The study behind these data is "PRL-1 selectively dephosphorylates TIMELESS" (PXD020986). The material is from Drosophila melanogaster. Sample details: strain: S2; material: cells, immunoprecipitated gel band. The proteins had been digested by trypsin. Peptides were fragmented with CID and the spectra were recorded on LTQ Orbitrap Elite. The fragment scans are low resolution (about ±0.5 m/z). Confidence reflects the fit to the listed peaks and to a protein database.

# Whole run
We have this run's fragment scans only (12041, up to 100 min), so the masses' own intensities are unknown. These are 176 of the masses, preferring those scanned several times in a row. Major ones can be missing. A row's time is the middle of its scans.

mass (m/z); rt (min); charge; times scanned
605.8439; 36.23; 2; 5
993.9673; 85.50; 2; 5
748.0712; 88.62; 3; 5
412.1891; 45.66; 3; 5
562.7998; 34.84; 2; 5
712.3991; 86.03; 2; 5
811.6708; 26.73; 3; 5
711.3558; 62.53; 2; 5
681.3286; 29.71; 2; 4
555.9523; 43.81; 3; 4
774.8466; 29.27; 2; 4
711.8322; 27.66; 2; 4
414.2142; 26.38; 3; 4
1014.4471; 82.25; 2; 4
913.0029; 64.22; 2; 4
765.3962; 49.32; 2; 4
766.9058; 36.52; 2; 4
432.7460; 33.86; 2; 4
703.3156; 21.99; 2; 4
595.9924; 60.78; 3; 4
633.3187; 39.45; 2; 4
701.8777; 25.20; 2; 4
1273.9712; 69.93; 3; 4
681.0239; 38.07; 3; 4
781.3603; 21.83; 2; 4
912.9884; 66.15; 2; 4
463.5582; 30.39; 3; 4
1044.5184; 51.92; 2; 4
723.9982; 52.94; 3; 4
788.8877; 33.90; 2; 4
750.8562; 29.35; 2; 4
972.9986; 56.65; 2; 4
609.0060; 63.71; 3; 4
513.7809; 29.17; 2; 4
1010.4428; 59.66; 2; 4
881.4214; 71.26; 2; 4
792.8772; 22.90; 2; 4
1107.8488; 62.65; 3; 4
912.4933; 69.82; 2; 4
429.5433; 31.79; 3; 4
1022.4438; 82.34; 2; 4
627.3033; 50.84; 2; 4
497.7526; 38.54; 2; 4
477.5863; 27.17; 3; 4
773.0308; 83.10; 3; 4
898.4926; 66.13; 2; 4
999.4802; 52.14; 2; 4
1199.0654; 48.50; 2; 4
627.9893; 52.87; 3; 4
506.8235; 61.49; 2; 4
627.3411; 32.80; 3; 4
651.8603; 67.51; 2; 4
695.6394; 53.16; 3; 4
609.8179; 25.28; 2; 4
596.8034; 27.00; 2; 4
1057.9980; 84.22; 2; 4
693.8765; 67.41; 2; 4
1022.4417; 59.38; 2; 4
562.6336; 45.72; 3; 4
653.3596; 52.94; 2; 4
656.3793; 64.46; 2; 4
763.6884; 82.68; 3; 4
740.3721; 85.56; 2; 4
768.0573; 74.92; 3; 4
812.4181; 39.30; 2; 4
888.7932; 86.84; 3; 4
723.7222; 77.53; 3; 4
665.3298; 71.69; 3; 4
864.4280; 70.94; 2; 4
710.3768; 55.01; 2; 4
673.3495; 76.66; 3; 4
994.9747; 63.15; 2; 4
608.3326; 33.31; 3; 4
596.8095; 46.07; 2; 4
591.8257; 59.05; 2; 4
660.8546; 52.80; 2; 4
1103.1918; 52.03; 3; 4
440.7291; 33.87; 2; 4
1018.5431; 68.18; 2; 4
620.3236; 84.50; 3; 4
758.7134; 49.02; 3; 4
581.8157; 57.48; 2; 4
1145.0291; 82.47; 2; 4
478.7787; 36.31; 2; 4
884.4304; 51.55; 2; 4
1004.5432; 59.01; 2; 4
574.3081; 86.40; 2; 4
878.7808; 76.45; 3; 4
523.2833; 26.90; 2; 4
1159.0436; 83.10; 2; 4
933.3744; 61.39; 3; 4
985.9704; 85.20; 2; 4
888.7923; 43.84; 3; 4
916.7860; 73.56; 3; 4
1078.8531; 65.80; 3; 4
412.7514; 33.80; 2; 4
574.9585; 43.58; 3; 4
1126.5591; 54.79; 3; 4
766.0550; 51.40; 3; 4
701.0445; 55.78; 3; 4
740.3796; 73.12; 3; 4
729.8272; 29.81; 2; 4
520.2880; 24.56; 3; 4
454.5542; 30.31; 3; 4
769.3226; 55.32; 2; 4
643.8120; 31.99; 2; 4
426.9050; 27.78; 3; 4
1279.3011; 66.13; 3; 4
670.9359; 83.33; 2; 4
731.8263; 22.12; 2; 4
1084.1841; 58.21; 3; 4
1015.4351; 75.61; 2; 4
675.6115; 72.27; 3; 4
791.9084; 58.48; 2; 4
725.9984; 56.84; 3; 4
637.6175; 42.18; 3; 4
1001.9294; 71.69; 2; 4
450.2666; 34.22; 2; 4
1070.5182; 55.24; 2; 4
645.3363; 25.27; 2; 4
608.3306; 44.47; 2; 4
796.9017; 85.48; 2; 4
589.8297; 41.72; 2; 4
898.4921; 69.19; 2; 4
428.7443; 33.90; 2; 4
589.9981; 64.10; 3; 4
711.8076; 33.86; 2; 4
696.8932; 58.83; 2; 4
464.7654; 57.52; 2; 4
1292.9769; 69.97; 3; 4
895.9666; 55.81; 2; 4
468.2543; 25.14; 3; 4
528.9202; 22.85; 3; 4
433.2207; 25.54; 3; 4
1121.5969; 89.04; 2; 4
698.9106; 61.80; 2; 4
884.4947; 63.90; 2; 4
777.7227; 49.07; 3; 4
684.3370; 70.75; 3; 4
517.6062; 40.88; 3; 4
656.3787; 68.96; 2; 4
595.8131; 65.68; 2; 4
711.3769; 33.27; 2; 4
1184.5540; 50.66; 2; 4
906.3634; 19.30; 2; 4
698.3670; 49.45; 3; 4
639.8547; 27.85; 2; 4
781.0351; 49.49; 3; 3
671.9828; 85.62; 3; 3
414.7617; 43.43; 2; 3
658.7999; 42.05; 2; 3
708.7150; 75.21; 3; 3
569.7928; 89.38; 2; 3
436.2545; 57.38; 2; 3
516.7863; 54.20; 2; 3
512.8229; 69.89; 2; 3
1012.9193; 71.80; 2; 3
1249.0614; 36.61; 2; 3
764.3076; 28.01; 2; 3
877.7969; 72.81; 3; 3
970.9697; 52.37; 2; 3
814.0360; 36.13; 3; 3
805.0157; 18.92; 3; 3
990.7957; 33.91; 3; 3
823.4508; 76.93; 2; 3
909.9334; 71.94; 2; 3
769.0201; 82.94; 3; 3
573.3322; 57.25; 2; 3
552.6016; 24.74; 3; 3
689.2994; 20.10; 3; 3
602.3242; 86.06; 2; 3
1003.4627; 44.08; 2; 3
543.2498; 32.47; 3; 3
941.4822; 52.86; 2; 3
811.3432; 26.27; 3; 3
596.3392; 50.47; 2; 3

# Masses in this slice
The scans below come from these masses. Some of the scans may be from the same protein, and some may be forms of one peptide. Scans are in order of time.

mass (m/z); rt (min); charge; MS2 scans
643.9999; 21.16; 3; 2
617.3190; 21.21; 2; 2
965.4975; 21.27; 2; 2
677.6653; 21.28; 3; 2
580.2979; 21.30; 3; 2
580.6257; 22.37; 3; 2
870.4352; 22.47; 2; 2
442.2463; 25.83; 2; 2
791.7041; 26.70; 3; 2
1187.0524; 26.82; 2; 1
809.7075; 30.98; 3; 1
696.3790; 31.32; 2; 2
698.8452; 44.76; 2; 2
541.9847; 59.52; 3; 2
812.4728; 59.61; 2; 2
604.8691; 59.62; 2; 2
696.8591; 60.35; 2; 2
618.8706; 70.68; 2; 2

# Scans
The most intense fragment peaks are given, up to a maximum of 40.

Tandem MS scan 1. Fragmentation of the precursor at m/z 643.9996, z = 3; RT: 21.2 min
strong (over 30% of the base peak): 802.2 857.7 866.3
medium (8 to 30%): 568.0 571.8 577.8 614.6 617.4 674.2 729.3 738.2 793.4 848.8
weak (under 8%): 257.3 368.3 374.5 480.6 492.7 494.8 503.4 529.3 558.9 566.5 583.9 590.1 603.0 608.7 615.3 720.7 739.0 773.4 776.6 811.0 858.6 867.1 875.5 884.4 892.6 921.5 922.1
Ranking:
* AQQQQLVETQHQHVQK (almost certain, 99%)
Peak labels:
ion	m/z
y8^2+	503.4
y9^2+	568.0
y14-H2O^3+	571.8
b10^2+ or y14^3+	577.8
y10^2+	617.4
y11^2+	674.2
y12-NH3^2+ or y12-H2O^2+	729.3
y12^2+	738.2
y6	776.6
y13-NH3^2+ or y13-H2O^2+	793.4
y13^2+	802.2
y14^2+	866.3
b15^2+	892.6

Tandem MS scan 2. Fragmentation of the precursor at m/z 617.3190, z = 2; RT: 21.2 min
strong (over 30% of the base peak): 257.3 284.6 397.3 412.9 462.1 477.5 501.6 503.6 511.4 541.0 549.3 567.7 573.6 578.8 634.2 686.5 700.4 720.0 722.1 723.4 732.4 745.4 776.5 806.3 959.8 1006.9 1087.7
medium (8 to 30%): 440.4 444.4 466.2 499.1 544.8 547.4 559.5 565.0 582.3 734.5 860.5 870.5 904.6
Ranking:
* VETQHQHVQK (almost certain, 99%)
Peak labels:
ion	m/z
y2-H2O	257.3
b4-H2O	440.4
y8^2+	503.6
y4	511.4
b6	723.4
y6	776.5
b7	860.5
y7	904.6
b9	1087.7

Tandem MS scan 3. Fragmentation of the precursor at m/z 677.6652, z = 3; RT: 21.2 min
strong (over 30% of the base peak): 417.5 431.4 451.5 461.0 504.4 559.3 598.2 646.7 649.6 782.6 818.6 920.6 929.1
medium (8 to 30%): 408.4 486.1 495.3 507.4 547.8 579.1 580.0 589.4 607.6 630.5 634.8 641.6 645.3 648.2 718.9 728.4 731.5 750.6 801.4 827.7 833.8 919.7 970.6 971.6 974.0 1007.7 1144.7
Ranking:
* HNAAIAATTSSSTSTAQQQR (almost certain, 99%)
Peak labels:
ion	m/z
y3	431.4
b5	507.4
y4	559.3
b13^2+	607.6
y5	630.5
y12^2+	641.6
b7	649.6
y6	731.5
b8	750.6
y7	818.6
y8	919.7
b19^2+	929.1
b11-H2O	1007.7

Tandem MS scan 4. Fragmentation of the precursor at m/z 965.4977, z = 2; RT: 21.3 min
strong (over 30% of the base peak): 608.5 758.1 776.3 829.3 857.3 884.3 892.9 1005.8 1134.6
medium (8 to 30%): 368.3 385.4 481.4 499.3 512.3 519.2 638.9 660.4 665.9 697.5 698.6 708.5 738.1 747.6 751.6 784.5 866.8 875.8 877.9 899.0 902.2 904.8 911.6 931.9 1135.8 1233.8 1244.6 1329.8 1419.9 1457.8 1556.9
The same neutral mass as scan 1, in a different charge state and at about the same time. Shared peaks include that scan's b15^2+, y6 and y12^2+.
Ranking:
* AQQQQLVETQHQHVQK (almost certain, 99%)
Peak labels:
ion	m/z
y10-H2O^2+	608.5
b6	697.5
y12^2+	738.1
y6	776.3
y14-H2O^2+	857.3
b15^2+	892.9
y7	904.8
y8	1005.8
y9	1134.6
y9 isotope	1135.8
y10	1233.8
y11-NH3	1329.8
b12	1419.9
y12-NH3	1457.8
b13	1556.9

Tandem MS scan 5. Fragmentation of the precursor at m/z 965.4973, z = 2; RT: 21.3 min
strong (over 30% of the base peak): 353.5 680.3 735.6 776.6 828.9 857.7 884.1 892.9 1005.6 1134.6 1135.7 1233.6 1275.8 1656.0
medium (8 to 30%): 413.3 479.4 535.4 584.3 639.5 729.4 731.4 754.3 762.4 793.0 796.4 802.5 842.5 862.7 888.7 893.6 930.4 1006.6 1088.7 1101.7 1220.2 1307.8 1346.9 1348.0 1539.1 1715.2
Same precursor as scan 4 and at about the same time. Shared peaks include that scan's b15^2+, y6, y8, y9 and y10.
Ranking:
* AQQQQLVETQHQHVQK (almost certain, 99%)
Peak labels:
ion	m/z
b5	584.3
y5	639.5
b6-NH3	680.3
y6	776.6
y13-H2O^2+	793.0
b7	796.4
b14^2+	828.9
b15^2+	892.9
y15^2+	930.4
y8	1005.6
y8 isotope	1006.6
y9	1134.6
y10	1233.6
y11	1346.9
y11 isotope	1348.0
b14	1656.0

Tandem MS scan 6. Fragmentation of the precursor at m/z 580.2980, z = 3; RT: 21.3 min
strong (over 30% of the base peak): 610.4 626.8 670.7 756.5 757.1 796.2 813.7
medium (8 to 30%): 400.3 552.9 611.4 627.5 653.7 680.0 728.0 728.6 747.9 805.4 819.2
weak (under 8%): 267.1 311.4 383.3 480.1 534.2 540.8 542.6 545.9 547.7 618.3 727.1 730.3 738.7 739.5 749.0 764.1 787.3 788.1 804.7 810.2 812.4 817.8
Ranking:
* LNGDSNANTNKPLPQR (almost certain, 99%)
Peak labels:
ion	m/z
y3 or b4	400.3
y5	610.4
y5 isotope	611.4
y11^2+	626.8
y12^2+ or b13^2+	670.7
y13^2+	728.0
y6	738.7
y14^2+	756.5
y15^2+	813.7

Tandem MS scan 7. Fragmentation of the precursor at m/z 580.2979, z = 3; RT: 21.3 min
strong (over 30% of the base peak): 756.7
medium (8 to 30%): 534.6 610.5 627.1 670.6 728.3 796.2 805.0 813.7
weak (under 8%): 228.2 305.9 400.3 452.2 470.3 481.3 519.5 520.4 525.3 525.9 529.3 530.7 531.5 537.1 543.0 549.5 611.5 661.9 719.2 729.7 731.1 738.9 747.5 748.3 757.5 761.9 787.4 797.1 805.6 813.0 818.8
Same precursor as scan 6 and at about the same time. Recurring here: scan 6's y5, y11^2+, y13^2+, y14^2+ and y15^2+.
Ranking:
* LNGDSNANTNKPLPQR (almost certain, 99%)
Peak labels:
ion	m/z
b2	228.2
y9^2+	534.6
y5	610.5
y5 isotope	611.5
y11^2+	627.1
b13^2+ or y12^2+	670.6
y13^2+	728.3
y14^2+	756.7
y15^2+	813.7

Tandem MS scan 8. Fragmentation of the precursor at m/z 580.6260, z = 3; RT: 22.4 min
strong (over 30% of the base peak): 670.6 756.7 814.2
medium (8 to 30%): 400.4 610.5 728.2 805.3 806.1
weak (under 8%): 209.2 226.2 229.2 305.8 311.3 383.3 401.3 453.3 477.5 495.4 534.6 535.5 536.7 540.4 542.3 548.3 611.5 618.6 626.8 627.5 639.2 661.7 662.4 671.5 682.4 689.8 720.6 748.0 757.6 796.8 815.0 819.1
Compared with scan 6, this peptide measures about 0.98 Da heavier. Shared peaks include scan 6's y5, y13^2+, y14^2+ and y15^2+.
Ranking:
* LN(+0.98)GDSNANTNKPLPQR (highly likely, 90%)
Peak labels:
ion	m/z
b2	229.2
y3	400.4
y8^2+	477.5
y4-H2O	495.4
y9^2+	534.6
y5	610.5
y5 isotope	611.5
y12^2+	670.6
y13^2+	728.2
y14^2+	756.7
y15-H2O^2+ or y15-NH3^2+	805.3
y15^2+	814.2

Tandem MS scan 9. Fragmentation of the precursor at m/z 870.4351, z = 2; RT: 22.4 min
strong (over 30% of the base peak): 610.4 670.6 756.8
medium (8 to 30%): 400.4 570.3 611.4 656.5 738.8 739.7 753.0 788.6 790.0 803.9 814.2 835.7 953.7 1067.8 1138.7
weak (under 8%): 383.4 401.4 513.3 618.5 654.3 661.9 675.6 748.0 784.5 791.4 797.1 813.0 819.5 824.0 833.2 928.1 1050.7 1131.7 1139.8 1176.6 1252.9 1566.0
The same neutral mass as scan 8, in a different charge state and at about the same time. Shared peaks include scan 8's y3, y5, y12^2+, y14^2+ and y15^2+.
Ranking:
* LN(+0.98)GDSNANTNKPLPQR (highly likely, 85%)
* something unlisted (less likely, 15%)
Peak labels:
ion	m/z
y3	400.4
y4	513.3
y10^2+	570.3
y5	610.4
y5 isotope	611.4
b7-NH3	656.5
y12^2+	670.6
y6	738.8
y14^2+	756.8
y15^2+	814.2
y7-NH3	835.7
y8	953.7
y9-NH3	1050.7
y9	1067.8
y10	1138.7
y10 isotope	1139.8
y11	1252.9
b15	1566.0

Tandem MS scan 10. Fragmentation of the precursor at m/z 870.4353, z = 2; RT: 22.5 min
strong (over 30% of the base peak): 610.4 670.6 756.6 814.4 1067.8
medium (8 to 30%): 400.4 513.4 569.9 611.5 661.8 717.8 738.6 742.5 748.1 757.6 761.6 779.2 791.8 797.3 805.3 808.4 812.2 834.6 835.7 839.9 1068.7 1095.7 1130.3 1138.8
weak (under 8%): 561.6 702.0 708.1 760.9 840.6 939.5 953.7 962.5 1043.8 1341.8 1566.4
The same neutral mass as scan 8, at another charge and at about the same time. The peaks in common include that scan's y3, y5, y12^2+, y14^2+ and y15^2+.
Ranking:
* LN(+0.98)GDSNANTNKPLPQR (more likely than not, 70%)
* LNGDSN(+0.98)ANTNKPLPQR (less likely, 30%)
Peak labels for the leading candidate:
ion	m/z
y3	400.4
y4	513.4
y10^2+	569.9
y5	610.4
y5 isotope	611.5
y12^2+	670.6
y6	738.6
y14^2+	756.6
y15^2+	814.4
y7-H2O	834.6
y7-NH3	835.7
y8	953.7
y9	1067.8
y9 isotope	1068.7
y10	1138.8

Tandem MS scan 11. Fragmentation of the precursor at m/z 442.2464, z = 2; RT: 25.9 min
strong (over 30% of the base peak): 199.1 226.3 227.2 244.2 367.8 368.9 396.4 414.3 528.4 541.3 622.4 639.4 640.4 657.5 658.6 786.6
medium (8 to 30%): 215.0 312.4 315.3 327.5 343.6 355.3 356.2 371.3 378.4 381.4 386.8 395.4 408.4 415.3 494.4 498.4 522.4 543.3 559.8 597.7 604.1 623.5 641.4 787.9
Ranking:
* PEEGKVPK (almost certain, 99%)
Peak labels:
ion	m/z
a2	199.1
y2-H2O	226.3
b2	227.2
y2	244.2
b3	356.2
y5	528.4
b5	541.3
b6-H2O	622.4
b6-H2O isotope	623.5
b6	640.4
b6 isotope	641.4
y6	657.5
y6 isotope	658.6
y7	786.6

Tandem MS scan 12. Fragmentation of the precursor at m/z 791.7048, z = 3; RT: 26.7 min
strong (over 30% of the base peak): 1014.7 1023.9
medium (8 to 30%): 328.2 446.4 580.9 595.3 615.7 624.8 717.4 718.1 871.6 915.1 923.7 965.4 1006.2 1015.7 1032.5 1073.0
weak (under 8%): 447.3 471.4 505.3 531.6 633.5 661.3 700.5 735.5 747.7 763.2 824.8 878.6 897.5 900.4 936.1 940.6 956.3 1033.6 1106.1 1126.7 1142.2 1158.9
Ranking:
* NNVPTGGSNVSVSQGGN(+0.98)GNSVGQNK (about even, 60%)
* NNVPTGGSNVSVSQGGNGN(+0.98)SVGQNK (less likely, 15%)
* NNVPTGGSNVSVSQGGNGNSVGQN(+0.98)K (less likely, 10%)
* something unlisted (less likely, 15%)
Peak labels for the leading candidate:
ion	m/z
b3	328.2
y4	446.4
y12^2+	580.9
y13^2+	624.8
y15^2+	717.4
b19^2+	871.6
b20^2+	915.1
b10	940.6
y22-H2O^2+ or y11-H2O	1014.7
y22^2+	1023.9
y11	1032.5
y11 isotope	1033.6
y23^2+	1073.0
b12	1126.7

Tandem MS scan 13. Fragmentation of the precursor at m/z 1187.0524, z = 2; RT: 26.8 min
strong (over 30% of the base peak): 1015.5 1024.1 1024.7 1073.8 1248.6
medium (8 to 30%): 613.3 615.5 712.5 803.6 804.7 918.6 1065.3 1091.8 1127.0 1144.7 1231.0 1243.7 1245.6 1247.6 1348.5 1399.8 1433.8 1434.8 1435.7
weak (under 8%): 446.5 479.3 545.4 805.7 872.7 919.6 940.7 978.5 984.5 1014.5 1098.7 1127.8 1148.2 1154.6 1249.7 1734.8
Ranking:
* NNVPTGGSNVSVSQGGN(+0.98)GNSVGQNK (more likely than not, 70%)
* NNVPTGGSNVSVSQGGNGN(+0.98)SVGQNK (less likely, 10%)
* something unlisted (less likely, 20%)
Peak labels for the leading candidate:
ion	m/z
y4	446.5
y5	545.4
y6-NH3 or y13-H2O^2+	615.5
y8	803.6
y9	918.6
b10	940.7
y11-NH3	1015.5
a12	1098.7
b12	1127.0
y13	1247.6
y15	1433.8
y15 isotope	1434.8

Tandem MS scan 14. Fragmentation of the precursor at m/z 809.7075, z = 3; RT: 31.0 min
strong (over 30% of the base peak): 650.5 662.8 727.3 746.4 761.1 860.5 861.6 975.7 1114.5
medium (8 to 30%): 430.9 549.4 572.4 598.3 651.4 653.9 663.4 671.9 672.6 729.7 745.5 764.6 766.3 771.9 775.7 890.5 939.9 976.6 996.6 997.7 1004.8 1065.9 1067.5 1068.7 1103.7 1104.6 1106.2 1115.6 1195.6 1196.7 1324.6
Ranking:
* KAPPEQSEEAQEQDPLTEGTDK (almost certain, 99%)
Peak labels:
ion	m/z
y8^2+	430.9
y5	549.4
b11^2+	598.3
y6	650.5
b12-H2O^2+	653.9
b12^2+	662.8
y12-H2O^2+	671.9
b13^2+	727.3
y7-H2O	745.5
y7-NH3	746.4
y14-H2O^2+	771.9
b14-H2O^2+	775.7
y8	860.5
y8 isotope	861.6
b17^2+	939.9
y9	975.7
y9 isotope	976.6
b9	996.6
b18^2+	1004.8
y19^2+	1065.9
b10	1067.5
b10 isotope	1068.7
y10	1103.7
y10 isotope	1104.6
y20^2+	1114.5
b11	1195.6
b11 isotope	1196.7
b12	1324.6

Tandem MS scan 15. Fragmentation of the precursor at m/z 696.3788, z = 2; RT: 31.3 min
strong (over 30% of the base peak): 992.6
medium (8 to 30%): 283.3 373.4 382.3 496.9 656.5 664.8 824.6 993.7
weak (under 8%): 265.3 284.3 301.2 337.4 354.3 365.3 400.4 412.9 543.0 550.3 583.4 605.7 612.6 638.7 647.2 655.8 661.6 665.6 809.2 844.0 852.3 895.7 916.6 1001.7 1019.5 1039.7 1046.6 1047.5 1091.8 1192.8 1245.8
Ranking:
* QATVPAPAPSVPEK (almost certain, 99%)
Peak labels:
ion	m/z
b3-H2O	283.3
b3	301.2
y3	373.4
b4-H2O	382.3
b4	400.4
y8^2+	412.9
y10^2+	496.9
y6	656.5
y8	824.6
y9	895.7
y10	992.6
y10 isotope	993.7
b11-H2O	1001.7
y11	1091.8
y12	1192.8
b13	1245.8

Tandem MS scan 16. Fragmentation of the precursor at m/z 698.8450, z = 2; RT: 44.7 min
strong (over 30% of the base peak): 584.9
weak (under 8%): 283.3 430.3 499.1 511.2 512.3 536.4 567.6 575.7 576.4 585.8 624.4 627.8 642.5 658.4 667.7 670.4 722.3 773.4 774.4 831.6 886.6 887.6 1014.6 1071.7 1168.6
Ranking:
* LDPGQLDNNPWK (almost certain, 99%)
Peak labels:
ion	m/z
y3	430.3
y8-H2O^2+	499.1
b5	511.2
b5 isotope	512.3
y10^2+	584.9
b6	624.4
y11^2+	642.5
y5	658.4
y6	773.4
y6 isotope	774.4
y7	886.6
y7 isotope	887.6

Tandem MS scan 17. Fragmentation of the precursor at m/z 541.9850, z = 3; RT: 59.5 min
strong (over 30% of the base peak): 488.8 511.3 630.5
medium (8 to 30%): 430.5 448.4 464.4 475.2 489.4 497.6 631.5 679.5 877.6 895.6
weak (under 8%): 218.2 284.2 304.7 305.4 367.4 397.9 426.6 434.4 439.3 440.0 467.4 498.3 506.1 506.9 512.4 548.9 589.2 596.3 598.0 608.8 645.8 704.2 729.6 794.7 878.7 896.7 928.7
Ranking:
* HIIFPADTVVTIVAK (almost certain, 99%)
Peak labels:
ion	m/z
y2	218.2
b5^2+	304.7
b7^2+	397.9
y4	430.5
b8^2+	448.4
y9-H2O^2+	464.4
b9-H2O^2+	488.8
b9^2+	497.6
b4	511.3
b4 isotope	512.4
b11^2+	598.0
y6	630.5
y6 isotope	631.5
b6	679.5
b13^2+	704.2
y7	729.6
b8-H2O	877.6
b8-H2O isotope	878.7
b8	895.6
b8 isotope	896.7

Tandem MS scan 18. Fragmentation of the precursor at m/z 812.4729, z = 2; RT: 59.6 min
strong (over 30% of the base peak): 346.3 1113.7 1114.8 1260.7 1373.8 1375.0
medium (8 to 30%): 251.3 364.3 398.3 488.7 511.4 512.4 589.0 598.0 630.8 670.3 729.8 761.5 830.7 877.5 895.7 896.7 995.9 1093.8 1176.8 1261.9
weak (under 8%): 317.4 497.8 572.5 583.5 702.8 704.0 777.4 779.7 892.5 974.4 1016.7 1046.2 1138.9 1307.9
Same neutral mass as scan 17, at another charge and at about the same time. Shared peaks include that scan's b4, b8, b9^2+, b11^2+ and y7.
Ranking:
* HIIFPADTVVTIVAK (almost certain, 99%)
Peak labels:
ion	m/z
b2	251.3
y3	317.4
b3-H2O	346.3
b3	364.3
b9^2+	497.8
b4	511.4
b11^2+	598.0
y6 or y12^2+	630.8
y7	729.8
b7-NH3	777.4
y8	830.7
b8-H2O	877.5
b8	895.7
y10	1016.7
b10	1093.8
y11	1113.7
y11 isotope	1114.8
b11-H2O	1176.8
y12	1260.7
y12 isotope	1261.9
b12	1307.9
y13	1373.8
y13 isotope	1375.0

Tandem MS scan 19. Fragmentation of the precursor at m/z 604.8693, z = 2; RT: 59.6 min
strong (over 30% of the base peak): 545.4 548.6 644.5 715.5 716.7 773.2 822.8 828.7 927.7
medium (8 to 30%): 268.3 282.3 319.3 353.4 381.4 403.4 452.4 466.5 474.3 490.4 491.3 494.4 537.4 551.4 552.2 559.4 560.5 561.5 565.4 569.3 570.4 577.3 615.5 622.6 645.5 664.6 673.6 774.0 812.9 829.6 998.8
Ranking:
* LPAVLAVAALDR (almost certain, 99%)
Peak labels:
ion	m/z
b3	282.3
a4	353.4
b4	381.4
y3	403.4
a5	466.5
y4	474.3
b5	494.4
y5	545.4
y11^2+	548.6
b6	565.4
y6	644.5
y6 isotope	645.5
b7	664.6
y7	715.5
y8	828.7
y8 isotope	829.6
y9	927.7
y10	998.8

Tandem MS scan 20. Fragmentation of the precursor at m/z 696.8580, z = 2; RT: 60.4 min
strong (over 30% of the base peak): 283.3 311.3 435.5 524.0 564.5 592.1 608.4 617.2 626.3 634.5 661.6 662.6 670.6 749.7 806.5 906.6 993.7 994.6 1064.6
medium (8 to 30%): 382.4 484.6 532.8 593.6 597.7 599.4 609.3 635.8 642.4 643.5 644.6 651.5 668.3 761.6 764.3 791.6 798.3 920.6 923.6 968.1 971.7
Ranking:
* AASVASDLNEFLR (almost certain, 99%)
Peak labels:
ion	m/z
b4-H2O	311.3
b5-H2O	382.4
y3	435.5
y9^2+	532.8
y4	564.5
y12^2+	661.6
y6	791.6
y7	906.6
y8	993.7
y8 isotope	994.6
y9	1064.6

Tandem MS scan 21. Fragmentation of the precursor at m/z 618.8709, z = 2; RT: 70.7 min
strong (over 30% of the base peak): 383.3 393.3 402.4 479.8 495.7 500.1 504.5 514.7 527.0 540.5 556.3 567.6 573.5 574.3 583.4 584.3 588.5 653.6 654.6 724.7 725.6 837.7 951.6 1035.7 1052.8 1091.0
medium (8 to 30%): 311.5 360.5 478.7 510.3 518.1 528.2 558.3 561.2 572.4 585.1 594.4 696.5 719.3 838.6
Ranking:
* AITNLAFIFVK (almost certain, 99%)
Peak labels:
ion	m/z
y3	393.3
y9-H2O^2+	518.1
y9^2+	527.0
y5	653.6
y6	724.7
y6 isotope	725.6
y7	837.7
y7 isotope	838.6
y8	951.6
y9	1052.8

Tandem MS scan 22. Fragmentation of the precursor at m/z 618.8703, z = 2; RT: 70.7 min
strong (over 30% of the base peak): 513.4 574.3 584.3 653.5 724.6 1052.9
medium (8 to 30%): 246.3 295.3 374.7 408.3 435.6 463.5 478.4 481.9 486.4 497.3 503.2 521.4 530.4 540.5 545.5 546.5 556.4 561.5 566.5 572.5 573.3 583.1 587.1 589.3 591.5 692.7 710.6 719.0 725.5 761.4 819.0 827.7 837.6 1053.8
Same precursor as scan 21 and at about the same time. The peaks in common include scan 21's y5, y6, y7 and y9.
Ranking:
* AITNLAFIFVK (almost certain, 99%)
Peak labels:
ion	m/z
y2	246.3
b5	513.4
b6	584.3
y5	653.5
y6	724.6
y6 isotope	725.5
y7	837.6
y9	1052.9
y9 isotope	1053.8

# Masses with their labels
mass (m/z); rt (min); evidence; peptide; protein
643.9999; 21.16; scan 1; AQQQQLVETQHQHVQK; Atx2
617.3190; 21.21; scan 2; VETQHQHVQK; Atx2
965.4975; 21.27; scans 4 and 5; AQQQQLVETQHQHVQK; Atx2
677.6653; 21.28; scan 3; HNAAIAATTSSSTSTAQQQR; Uncharacterized protein, isoform F (A0A0B4K6G6)
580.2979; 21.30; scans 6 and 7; LNGDSNANTNKPLPQR; Atx2
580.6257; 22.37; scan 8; LN(+0.98)GDSNANTNKPLPQR; Atx2
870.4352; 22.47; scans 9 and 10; LN(+0.98)GDSNANTNKPLPQR; Atx2
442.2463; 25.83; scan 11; PEEGKVPK; Atx2
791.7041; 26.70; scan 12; NNVPTGGSNVSVSQGGN(+0.98)GNSVGQNK (site uncertain); Atx2
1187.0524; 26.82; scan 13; NNVPTGGSNVSVSQGGN(+0.98)GNSVGQNK (uncertain); Atx2, if the peptide is right
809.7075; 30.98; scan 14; KAPPEQSEEAQEQDPLTEGTDK; SRPK
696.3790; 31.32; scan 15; QATVPAPAPSVPEK; Uncharacterized protein, isoform F (A0A0B4K6G6)
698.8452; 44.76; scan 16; LDPGQLDNNPWK; Uncharacterized protein, isoform F (A0A0B4K6G6)
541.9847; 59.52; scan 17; HIIFPADTVVTIVAK; Atx2
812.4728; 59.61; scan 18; HIIFPADTVVTIVAK; Atx2
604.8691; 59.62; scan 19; LPAVLAVAALDR; Uncharacterized protein, isoform F (A0A0B4K6G6)
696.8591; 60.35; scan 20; AASVASDLNEFLR; Uncharacterized protein, isoform F (A0A0B4K6G6)
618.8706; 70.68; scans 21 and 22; AITNLAFIFVK; Uncharacterized protein, isoform F (A0A0B4K6G6)

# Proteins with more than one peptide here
- Scans 1, 2, 4, 5, 6, 7, 8, 9, 10, 11, 12, 17 and 18: 6 peptides of Ataxin-2 homolog (Atx2, Q8SWR8). These scans cover residues 110-132, 419-443, 483-498 and 703-718 of its 1084 residues. Scan 13 may belong here too.
- Scans 3, 15, 16, 19, 20, 21 and 22: 6 peptides of Uncharacterized protein, isoform F (Dmel\CG7518, A0A0B4K6G6). These scans cover residues 198-208, 610-629, 996-1007, 1356-1369, 1496-1507 and 2377-2389 of its 2460 residues.